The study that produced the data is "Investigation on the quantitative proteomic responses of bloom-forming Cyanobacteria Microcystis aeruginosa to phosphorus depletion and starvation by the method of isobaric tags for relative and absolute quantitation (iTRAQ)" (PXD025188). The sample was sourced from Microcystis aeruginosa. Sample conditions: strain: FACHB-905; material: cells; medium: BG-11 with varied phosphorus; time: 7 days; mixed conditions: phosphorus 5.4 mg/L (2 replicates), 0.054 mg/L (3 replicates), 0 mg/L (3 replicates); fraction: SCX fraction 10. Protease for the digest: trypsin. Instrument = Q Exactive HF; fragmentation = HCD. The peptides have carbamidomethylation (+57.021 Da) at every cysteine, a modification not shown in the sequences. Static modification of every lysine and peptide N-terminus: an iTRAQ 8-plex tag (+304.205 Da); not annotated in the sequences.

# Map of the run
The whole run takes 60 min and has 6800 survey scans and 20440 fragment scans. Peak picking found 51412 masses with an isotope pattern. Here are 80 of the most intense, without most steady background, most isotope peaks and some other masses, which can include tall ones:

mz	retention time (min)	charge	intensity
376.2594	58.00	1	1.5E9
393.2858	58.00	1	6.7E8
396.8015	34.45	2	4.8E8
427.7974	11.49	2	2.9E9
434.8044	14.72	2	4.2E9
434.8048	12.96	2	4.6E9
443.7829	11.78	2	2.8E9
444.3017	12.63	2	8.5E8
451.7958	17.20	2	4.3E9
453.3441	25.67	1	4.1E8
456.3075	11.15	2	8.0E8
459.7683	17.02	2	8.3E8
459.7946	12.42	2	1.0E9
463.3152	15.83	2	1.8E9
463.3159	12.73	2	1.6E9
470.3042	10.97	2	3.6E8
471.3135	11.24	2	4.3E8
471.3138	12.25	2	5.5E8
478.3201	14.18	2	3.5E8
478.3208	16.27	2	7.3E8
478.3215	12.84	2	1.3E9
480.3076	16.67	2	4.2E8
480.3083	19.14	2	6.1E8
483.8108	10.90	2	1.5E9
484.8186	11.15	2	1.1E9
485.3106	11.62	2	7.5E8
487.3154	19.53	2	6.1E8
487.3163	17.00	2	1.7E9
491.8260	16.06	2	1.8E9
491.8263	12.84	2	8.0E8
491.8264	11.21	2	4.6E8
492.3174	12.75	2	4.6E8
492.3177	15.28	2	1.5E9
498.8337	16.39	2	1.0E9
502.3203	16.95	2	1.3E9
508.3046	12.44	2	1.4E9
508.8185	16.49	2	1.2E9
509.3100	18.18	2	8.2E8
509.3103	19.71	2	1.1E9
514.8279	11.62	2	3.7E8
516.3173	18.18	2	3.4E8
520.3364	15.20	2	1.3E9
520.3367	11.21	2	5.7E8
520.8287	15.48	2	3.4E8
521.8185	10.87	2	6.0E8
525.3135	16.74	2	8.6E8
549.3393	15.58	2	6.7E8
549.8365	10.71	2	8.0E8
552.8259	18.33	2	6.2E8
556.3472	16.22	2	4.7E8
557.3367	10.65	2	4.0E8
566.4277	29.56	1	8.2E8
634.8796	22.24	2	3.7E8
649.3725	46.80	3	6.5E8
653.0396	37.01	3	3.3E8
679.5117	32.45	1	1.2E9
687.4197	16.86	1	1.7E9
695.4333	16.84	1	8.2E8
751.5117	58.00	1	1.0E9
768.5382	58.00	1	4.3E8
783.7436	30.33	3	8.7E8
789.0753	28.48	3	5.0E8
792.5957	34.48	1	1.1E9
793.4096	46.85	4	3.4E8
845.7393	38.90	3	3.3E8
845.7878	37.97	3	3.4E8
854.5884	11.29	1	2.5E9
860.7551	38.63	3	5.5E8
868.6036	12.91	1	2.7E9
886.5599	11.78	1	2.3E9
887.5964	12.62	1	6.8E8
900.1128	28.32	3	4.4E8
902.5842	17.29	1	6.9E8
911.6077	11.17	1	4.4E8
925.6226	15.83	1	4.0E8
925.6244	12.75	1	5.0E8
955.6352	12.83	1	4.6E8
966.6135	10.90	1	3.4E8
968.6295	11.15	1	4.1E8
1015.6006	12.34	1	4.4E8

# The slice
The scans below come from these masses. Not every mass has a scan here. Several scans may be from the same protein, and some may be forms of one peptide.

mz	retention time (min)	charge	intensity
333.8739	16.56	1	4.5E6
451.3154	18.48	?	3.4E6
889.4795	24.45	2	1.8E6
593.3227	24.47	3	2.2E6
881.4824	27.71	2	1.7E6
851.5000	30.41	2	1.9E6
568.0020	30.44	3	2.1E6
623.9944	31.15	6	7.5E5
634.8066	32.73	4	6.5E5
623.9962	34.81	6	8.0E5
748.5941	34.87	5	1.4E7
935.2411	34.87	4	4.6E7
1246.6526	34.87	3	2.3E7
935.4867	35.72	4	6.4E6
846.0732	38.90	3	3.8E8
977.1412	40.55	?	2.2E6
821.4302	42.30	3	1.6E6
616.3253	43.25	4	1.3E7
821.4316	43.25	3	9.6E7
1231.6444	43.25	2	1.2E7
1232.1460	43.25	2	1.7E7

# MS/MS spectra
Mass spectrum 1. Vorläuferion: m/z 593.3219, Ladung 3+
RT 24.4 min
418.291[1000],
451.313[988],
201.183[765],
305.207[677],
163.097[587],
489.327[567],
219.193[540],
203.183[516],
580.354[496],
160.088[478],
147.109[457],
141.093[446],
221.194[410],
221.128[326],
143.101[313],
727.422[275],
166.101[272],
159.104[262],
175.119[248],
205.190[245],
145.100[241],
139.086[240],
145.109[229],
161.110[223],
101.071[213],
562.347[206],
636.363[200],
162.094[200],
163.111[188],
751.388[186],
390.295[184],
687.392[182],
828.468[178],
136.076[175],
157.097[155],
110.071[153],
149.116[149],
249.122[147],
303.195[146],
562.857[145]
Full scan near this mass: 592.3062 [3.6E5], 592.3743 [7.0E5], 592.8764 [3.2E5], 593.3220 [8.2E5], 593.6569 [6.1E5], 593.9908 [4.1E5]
Peak labels:
immonium Q	101.071
tag ion	305.207
a1	390.295
b1	418.291
y1	451.313
b2	489.327
y2-H2O	562.347
y2	580.354
b3	636.363
b4-CH4SO	687.392
y3	727.422
b4	751.388
y4	828.468
Proposed sequence: IAM(ox)DQATFEK (prob. 99%)

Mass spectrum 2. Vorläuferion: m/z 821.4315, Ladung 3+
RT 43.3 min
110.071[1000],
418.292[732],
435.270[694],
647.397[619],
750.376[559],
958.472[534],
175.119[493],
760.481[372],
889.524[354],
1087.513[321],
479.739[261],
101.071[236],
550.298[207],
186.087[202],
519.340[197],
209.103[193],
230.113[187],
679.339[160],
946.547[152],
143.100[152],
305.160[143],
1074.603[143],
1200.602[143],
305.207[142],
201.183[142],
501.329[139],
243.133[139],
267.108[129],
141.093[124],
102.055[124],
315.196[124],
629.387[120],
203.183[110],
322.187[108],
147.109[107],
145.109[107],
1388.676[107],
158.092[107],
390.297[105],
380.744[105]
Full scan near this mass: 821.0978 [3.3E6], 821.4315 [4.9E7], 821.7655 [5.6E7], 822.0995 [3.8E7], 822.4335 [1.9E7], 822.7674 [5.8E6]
Peak labels:
immonium Q	101.071
immonium E	102.055
immonium H	110.071
y1-NH3	158.092
y1	175.119
GQ internal	186.087
HA internal	209.103
TQ internal	230.113
LE internal	243.133
EH internal	267.108
y2-NH3	305.160
y2	322.187
a1	390.297
b1	418.292
y3	435.270
y8^2	479.739
b2-H2O	501.329
b2	519.340
y4	550.298
b3-H2O	629.387
b3	647.397
y5	679.339
y6	750.376
b4	760.481
b5	889.524
b6	946.547
y8	958.472
b7	1074.603
y9	1087.513
y10	1200.602
y12	1388.676
Proposed sequence: LTQLEGQSTLEHAAEDIFR (prob. 99%)

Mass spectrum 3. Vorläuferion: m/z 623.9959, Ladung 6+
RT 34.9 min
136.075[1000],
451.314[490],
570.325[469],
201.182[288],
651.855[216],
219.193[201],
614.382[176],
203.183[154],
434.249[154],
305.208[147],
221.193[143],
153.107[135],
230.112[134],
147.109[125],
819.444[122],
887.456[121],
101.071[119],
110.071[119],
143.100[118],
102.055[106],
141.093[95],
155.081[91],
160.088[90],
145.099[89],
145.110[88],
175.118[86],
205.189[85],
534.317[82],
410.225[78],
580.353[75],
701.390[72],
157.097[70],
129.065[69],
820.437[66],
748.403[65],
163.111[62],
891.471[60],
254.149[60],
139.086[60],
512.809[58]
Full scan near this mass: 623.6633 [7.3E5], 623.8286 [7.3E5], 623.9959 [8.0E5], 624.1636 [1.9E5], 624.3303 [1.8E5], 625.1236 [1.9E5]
Peak labels:
immonium Q	101.071
immonium E	102.055
GA internal	129.065
immonium Y	136.075
PG internal	155.081
VG internal	157.097
TQ internal	230.112
PGV internal	254.149
tag ion	305.208
b1	434.249
y1	451.314
b4^2	512.809
b5^2	570.325
y2	614.382
b6^2	651.855
b7^2	701.390
y9^2	748.403
b11^2	887.456
y4	891.471
Proposed sequence: ETGKDYVGAEDPGVQSVTQIYNYYK as its M+2 isotope (prob. 80%) / ETGKDYVGAEDPGVQ(deam)SVTQIYNYYK as its M+1 isotope (prob. 5%)

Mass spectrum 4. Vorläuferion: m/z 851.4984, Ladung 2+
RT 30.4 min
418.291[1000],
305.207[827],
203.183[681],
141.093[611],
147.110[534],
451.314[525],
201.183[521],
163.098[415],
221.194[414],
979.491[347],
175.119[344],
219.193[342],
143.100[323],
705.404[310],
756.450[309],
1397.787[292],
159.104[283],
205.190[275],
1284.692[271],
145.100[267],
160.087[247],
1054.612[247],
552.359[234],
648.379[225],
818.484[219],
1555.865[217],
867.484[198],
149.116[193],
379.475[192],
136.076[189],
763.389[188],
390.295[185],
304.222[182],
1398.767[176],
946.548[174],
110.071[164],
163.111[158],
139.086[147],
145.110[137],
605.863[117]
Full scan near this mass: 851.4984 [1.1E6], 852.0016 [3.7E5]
Peak labels:
tag ion	305.207
a1	390.295
b1	418.291
y1	451.314
y2	552.359
b3	648.379
b4	705.404
y4	756.450
b5	818.484
y5-NH3	867.484
b6	946.548
y7	1054.612
y9	1284.692
Proposed sequence: LTEGIQGFTK (prob. 99%)

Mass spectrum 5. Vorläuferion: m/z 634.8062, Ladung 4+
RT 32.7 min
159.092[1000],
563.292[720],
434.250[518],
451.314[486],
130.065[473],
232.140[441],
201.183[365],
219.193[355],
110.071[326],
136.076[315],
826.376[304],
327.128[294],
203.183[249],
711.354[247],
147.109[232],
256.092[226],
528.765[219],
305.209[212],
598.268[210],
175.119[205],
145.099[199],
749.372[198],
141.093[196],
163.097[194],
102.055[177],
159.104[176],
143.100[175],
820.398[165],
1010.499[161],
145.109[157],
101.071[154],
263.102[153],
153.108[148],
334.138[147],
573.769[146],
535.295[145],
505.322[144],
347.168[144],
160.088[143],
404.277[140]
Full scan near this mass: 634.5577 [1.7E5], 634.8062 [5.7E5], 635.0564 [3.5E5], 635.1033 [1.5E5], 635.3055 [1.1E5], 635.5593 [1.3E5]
Peak labels:
immonium E	102.055
immonium H	110.071
immonium W	159.092
y1	175.119
y2	232.140
FD internal	263.102
tag ion	305.209
FDA internal	334.138
y3	347.168
b1	434.250
a2	535.295
b2	563.292
y5	598.268
y6	711.354
b3	749.372
b4	820.398
y7	826.376
y9	1010.499
Proposed sequence: EEWAGTDAVFDAIDINHDGR as its M+1 isotope (prob. 99%)

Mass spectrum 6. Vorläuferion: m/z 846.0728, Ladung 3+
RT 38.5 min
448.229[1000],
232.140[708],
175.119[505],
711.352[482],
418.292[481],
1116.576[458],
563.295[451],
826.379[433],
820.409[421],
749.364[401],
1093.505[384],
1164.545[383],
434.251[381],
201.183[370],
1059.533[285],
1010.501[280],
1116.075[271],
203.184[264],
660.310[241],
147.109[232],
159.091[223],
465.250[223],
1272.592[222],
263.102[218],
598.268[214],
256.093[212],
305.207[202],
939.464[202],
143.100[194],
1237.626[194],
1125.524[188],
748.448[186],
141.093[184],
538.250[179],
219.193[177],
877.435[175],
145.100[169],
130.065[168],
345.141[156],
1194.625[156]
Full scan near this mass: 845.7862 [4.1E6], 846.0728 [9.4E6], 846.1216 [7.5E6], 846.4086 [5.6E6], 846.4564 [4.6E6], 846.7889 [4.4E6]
Peak labels:
immonium W	159.091
y1	175.119
y2	232.140
FD internal	263.102
AGTD internal	345.141
b1	434.251
b2	563.295
y5	598.268
y6	711.352
b4	820.409
y7	826.379
b5	877.435
y8	939.464
y9	1010.501
b7	1093.505
y10	1125.524
b8	1164.545
y11	1272.592
Proposed sequence: EEWAGTDAVFDAIDINHDGR as its M+1 isotope (prob. 99%)

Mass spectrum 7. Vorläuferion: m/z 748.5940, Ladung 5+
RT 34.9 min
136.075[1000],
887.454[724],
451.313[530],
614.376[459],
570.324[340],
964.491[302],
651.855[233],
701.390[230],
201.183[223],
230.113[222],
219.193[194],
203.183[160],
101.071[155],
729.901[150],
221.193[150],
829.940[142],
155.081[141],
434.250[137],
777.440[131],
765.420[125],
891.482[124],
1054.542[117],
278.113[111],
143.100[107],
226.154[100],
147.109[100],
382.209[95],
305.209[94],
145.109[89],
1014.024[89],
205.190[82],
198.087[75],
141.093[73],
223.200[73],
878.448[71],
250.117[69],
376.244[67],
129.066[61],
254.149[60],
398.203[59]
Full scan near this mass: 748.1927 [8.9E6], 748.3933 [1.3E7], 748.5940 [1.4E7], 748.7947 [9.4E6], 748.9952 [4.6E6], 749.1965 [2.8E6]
Peak labels:
immonium Q	101.071
GA internal	129.066
immonium Y	136.075
PG internal	155.081
TQ internal	230.113
YN-CO internal	250.117
PGV internal	254.149
YN internal	278.113
tag ion	305.209
PGVQ internal	382.209
b1	434.250
y1	451.313
b5^2	570.324
y2	614.376
b6^2	651.855
b7^2	701.390
b8^2	729.901
b9^2	765.420
y3	777.440
b10^2	829.940
b11-H2O^2	878.448
b11^2	887.454
y4	891.482
b13^2	964.491
b14^2	1014.024
y5	1054.542
Proposed sequence: ETGKDYVGAEDPGVQSVTQIYNYYK as its M+2 isotope (prob. 90%)

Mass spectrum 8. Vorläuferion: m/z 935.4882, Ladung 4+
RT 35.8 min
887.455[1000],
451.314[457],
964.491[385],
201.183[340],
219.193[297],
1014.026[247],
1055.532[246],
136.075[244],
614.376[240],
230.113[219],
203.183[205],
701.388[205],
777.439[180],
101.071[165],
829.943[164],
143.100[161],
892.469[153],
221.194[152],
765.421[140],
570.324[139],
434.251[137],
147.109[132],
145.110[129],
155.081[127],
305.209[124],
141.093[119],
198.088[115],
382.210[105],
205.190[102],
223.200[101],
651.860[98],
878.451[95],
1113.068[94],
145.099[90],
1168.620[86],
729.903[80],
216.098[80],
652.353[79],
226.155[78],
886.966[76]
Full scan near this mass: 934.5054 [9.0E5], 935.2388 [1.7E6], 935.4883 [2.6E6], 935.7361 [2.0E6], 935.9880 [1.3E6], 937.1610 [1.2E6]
Peak labels:
immonium Q	101.071
immonium Y	136.075
PG internal	155.081
QS-H2O internal	198.088
QS internal	216.098
TQ internal	230.113
tag ion	305.209
PGVQ internal	382.210
b1	434.251
y1	451.314
b5^2	570.324
y2	614.376
b6^2	651.860
b7^2	701.388
b8^2	729.903
b9^2	765.421
y3	777.439
b10^2	829.943
b11-H2O^2	878.451
b11^2	887.455
y4	892.469
b13^2	964.491
b14^2	1014.026
y5	1055.532
b16-NH3^2	1113.068
y6	1168.620
Proposed sequence: ETGKDYVGAEDPGVQSVTQIYN(deam)YYK as its M+1 isotope (prob. 85%)

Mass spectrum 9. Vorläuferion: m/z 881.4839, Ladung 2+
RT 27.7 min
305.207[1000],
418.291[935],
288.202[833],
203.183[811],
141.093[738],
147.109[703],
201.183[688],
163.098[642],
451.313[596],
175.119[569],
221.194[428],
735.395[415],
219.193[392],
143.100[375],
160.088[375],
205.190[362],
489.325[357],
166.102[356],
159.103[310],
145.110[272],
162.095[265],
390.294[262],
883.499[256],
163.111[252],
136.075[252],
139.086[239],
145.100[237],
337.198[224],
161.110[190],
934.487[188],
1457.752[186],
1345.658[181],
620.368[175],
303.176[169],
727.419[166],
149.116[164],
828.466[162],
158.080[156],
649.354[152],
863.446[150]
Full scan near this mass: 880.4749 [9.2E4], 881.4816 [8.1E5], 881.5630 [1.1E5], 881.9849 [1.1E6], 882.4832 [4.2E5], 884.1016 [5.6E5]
Relative to scan 1, this peptide measures about 15.99 Da lighter. The peaks in common include scan 1's b1, b2, y1, y3 and y4. Moved by the same mass: scan 1's b3 to 620.368, b4 to 735.395.
Peak labels:
tag ion	305.207
a1	390.294
b1	418.291
y1	451.313
b2	489.325
b3	620.368
y3	727.419
b4	735.395
y4	828.466
b5	863.446
b6	934.487
Proposed sequence: IAMDQATFEK (prob. 99%)

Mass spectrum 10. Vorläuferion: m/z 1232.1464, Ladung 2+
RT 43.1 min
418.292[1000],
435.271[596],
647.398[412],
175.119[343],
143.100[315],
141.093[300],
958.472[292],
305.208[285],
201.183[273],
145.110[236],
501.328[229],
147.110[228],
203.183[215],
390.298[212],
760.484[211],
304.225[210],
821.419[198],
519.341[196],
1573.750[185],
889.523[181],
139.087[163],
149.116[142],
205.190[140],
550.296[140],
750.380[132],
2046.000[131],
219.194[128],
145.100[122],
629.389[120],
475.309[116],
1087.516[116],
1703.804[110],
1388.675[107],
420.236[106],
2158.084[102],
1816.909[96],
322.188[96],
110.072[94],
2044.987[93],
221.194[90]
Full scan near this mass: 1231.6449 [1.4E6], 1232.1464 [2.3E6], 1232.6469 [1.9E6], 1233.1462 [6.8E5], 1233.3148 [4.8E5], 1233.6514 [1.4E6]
Peak labels:
immonium H	110.072
y1	175.119
y2	322.188
a1	390.298
b1	418.292
y3	435.271
b2-H2O	501.328
b2	519.341
y4	550.296
b3-H2O	629.389
b3	647.398
y6	750.380
b4	760.484
y7	821.419
b5	889.523
y8	958.472
y9	1087.516
y12	1388.675
y14	1573.750
y18	2044.987
y18 13C	2046.000
Proposed sequence: LTQLEGQSTLEHAAEDIFR as its M+1 isotope (prob. 99%)

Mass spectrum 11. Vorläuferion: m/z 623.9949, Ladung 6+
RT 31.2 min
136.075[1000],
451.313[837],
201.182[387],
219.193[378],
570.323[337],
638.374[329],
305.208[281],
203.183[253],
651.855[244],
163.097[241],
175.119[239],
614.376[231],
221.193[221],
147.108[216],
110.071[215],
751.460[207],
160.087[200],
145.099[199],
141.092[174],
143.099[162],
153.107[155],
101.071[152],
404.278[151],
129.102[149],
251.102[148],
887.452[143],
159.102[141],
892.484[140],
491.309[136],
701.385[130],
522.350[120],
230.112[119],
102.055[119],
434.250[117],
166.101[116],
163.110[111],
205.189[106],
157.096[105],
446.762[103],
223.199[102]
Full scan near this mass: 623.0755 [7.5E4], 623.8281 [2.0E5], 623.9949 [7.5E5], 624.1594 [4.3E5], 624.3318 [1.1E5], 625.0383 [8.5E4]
Peak labels:
immonium Q	101.071
immonium E	102.055
immonium Y	136.075
tag ion	305.208
b1	434.250
y1	451.313
b5^2	570.323
y2	614.376
b6^2	651.855
b7^2	701.385
b11^2	887.452
Proposed sequence: ETGKDYVGAEDPGVQSVTQIYNYYK as its M+2 isotope (prob. 45%) / ETGKDYVGAEDPGVQSVTQIYN(deam)YYK as its M+1 isotope (prob. 25%) / ETGKDYVGAEDPGVQSVTQ(deam)IYNYYK as its M+1 isotope (prob. 10%) / ETGKDYVGAEDPGVQ(deam)SVTQIYNYYK as its M+1 isotope (prob. 10%)

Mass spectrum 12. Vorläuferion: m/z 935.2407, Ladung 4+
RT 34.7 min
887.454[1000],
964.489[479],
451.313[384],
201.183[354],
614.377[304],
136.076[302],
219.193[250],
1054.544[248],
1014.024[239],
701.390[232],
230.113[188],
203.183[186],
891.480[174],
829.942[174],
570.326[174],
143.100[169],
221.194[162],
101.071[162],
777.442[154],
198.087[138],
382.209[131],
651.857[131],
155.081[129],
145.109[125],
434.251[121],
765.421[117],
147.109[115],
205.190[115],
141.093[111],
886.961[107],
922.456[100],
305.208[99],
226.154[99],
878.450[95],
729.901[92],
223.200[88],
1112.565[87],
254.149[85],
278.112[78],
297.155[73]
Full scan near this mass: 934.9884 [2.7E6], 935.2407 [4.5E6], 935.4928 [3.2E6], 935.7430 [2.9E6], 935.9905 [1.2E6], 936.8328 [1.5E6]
Peak labels:
immonium Q	101.071
immonium Y	136.076
PG internal	155.081
TQ internal	230.113
PGV internal	254.149
YN internal	278.112
tag ion	305.208
PGVQ internal	382.209
b1	434.251
y1	451.313
b5^2	570.326
y2	614.377
b6^2	651.857
b7^2	701.390
b8^2	729.901
b9^2	765.421
y3	777.442
b10^2	829.942
b11-H2O^2	878.450
b11^2	887.454
y4	891.480
b13^2	964.489
b14^2	1014.024
y5	1054.544
b16-H2O^2	1112.565
Proposed sequence: ETGKDYVGAEDPGVQSVTQIYNYYK as its M+1 isotope (prob. 95%)

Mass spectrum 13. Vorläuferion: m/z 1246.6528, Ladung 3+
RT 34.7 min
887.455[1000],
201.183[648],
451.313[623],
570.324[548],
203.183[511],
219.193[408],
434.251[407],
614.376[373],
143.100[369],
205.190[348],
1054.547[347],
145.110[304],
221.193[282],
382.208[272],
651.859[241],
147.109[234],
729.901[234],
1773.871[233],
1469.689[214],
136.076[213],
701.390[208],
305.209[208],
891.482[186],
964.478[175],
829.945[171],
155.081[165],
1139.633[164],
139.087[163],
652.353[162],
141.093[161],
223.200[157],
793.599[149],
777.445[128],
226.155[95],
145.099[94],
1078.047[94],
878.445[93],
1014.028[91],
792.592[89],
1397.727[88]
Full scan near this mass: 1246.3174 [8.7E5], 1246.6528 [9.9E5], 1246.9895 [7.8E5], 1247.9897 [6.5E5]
Peak labels:
immonium Y	136.076
PG internal	155.081
tag ion	305.209
PGVQ internal	382.208
b1	434.251
y1	451.313
b5^2	570.324
y2	614.376
b6^2	651.859
b7^2	701.390
b8^2	729.901
y3	777.445
b10^2	829.945
b11-H2O^2	878.445
b11^2	887.455
y4	891.482
b13^2	964.478
b14^2	1014.028
y5	1054.547
b15^2	1078.047
b5	1139.633
b11	1773.871
Proposed sequence: ETGKDYVGAEDPGVQSVTQIYNYYK as its M+1 isotope (prob. 85%) / ETGKDYVGAEDPGVQSVTQ(deam)IYNYYK (prob. 10%)

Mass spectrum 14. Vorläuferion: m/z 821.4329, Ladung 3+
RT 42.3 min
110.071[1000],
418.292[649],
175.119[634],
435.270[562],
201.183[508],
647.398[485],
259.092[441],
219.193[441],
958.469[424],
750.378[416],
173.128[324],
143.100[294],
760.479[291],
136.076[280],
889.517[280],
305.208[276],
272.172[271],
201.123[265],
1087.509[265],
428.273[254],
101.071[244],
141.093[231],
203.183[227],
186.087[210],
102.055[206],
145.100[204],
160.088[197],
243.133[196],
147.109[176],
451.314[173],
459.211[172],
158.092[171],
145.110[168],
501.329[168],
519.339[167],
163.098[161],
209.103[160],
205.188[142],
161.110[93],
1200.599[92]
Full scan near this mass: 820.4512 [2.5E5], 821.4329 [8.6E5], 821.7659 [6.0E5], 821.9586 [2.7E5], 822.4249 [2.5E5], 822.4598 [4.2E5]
Same precursor as scan 2. Shared peaks include that scan's b4, b5, y1, y3, y6, y8, y9 and y10.
Peak labels:
immonium Q	101.071
immonium E	102.055
immonium H	110.071
y1-NH3	158.092
y1	175.119
GQ internal	186.087
HA internal	209.103
LE internal	243.133
tag ion	305.208
b1	418.292
y3	435.270
b2-H2O	501.329
b2	519.339
b3	647.398
y6	750.378
b4	760.479
b5	889.517
y8	958.469
y9	1087.509
y10	1200.599
Proposed sequence: LTQLEGQSTLEHAAEDIFR (prob. 99%)

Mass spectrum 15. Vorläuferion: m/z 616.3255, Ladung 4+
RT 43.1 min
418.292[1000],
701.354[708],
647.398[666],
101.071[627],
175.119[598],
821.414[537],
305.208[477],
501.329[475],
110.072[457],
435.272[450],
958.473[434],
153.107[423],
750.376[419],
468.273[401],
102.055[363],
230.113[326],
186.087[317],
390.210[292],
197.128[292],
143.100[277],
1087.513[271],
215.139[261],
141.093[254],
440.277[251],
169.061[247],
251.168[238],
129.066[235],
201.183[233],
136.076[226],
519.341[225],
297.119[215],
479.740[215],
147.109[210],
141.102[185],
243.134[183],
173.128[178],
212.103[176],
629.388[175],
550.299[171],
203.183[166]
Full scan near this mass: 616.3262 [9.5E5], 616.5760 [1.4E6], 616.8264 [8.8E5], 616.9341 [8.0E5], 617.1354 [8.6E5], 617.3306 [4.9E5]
The same neutral mass as scan 2, in a different charge state and at about the same time. Recurring here: scan 2's b3, y1, y3, y4, y6, y8, y8^2 and y9.
Peak labels:
immonium Q	101.071
immonium E	102.055
immonium H	110.072
y1	175.119
GQ internal	186.087
TL-H2O internal	197.128
TQ-H2O internal	212.103
TL internal	215.139
TQ internal	230.113
LE internal	243.134
b1	418.292
y3	435.272
y8^2	479.740
b2-H2O	501.329
b2	519.341
y4	550.299
b3-H2O	629.388
b3	647.398
y6	750.376
y7	821.414
y8	958.473
y9	1087.513
Proposed sequence: LTQLEGQSTLEHAAEDIFR (prob. 99%)

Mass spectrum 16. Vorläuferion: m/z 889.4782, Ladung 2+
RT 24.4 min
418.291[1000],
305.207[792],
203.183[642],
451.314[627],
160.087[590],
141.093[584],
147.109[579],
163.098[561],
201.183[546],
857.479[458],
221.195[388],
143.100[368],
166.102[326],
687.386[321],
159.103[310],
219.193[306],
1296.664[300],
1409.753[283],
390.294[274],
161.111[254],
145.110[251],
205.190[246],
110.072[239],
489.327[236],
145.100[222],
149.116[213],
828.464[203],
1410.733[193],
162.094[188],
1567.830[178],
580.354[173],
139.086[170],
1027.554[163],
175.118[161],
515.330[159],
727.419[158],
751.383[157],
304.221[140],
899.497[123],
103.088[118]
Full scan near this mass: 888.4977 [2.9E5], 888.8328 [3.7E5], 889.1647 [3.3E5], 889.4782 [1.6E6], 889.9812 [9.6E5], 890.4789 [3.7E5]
The same neutral mass as scan 1, at another charge and at about the same time. Recurring here: that scan's b1, b2, b4, y1, y2, y3 and y4.
Peak labels:
tag ion	305.207
a1	390.294
b1	418.291
y1	451.314
b2	489.327
y2	580.354
b4-CH4SO	687.386
y3	727.419
b4	751.383
y4	828.464
y5	899.497
y6	1027.554
Proposed sequence: IAM(ox)DQATFEK (prob. 99%)

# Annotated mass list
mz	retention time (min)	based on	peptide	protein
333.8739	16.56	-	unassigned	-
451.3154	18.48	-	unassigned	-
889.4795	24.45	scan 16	IAM(ox)DQATFEK	tal
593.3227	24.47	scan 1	IAM(ox)DQATFEK	tal
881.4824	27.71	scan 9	IAMDQATFEK	tal
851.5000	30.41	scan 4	LTEGIQGFTK	tal
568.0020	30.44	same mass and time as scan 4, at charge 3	LTEGIQGFTK	tal
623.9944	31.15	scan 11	ETGKDYVGAEDPGVQSVTQIYNYYK as its M+2 isotope (uncertain)	tal
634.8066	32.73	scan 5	EEWAGTDAVFDAIDINHDGR as its M+1 isotope	tal
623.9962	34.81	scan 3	ETGKDYVGAEDPGVQSVTQIYNYYK as its M+2 isotope (uncertain)	tal
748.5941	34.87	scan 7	ETGKDYVGAEDPGVQSVTQIYNYYK as its M+2 isotope	tal
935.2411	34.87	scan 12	ETGKDYVGAEDPGVQSVTQIYNYYK as its M+1 isotope	tal
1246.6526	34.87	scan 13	ETGKDYVGAEDPGVQSVTQIYNYYK as its M+1 isotope	tal
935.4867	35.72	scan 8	ETGKDYVGAEDPGVQSVTQIYN(deam)YYK as its M+1 isotope	tal
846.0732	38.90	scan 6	EEWAGTDAVFDAIDINHDGR as its M+1 isotope	tal
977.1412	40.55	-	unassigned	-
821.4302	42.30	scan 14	LTQLEGQSTLEHAAEDIFR	tal
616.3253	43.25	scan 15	LTQLEGQSTLEHAAEDIFR	tal
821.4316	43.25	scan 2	LTQLEGQSTLEHAAEDIFR	tal
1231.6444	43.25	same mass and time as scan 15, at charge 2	LTQLEGQSTLEHAAEDIFR	tal
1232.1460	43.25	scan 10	LTQLEGQSTLEHAAEDIFR as its M+1 isotope	tal

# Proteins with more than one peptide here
- Scans 1, 2, 3, 4, 5, 6, 7, 8, 9, 10, 11, 12, 13, 14, 15 and 16: 5 peptides of Transaldolase (tal, B0JSK1). These scans cover residues 193-217, 279-288, 300-309, 322-340 and 353-372 of its 391 residues.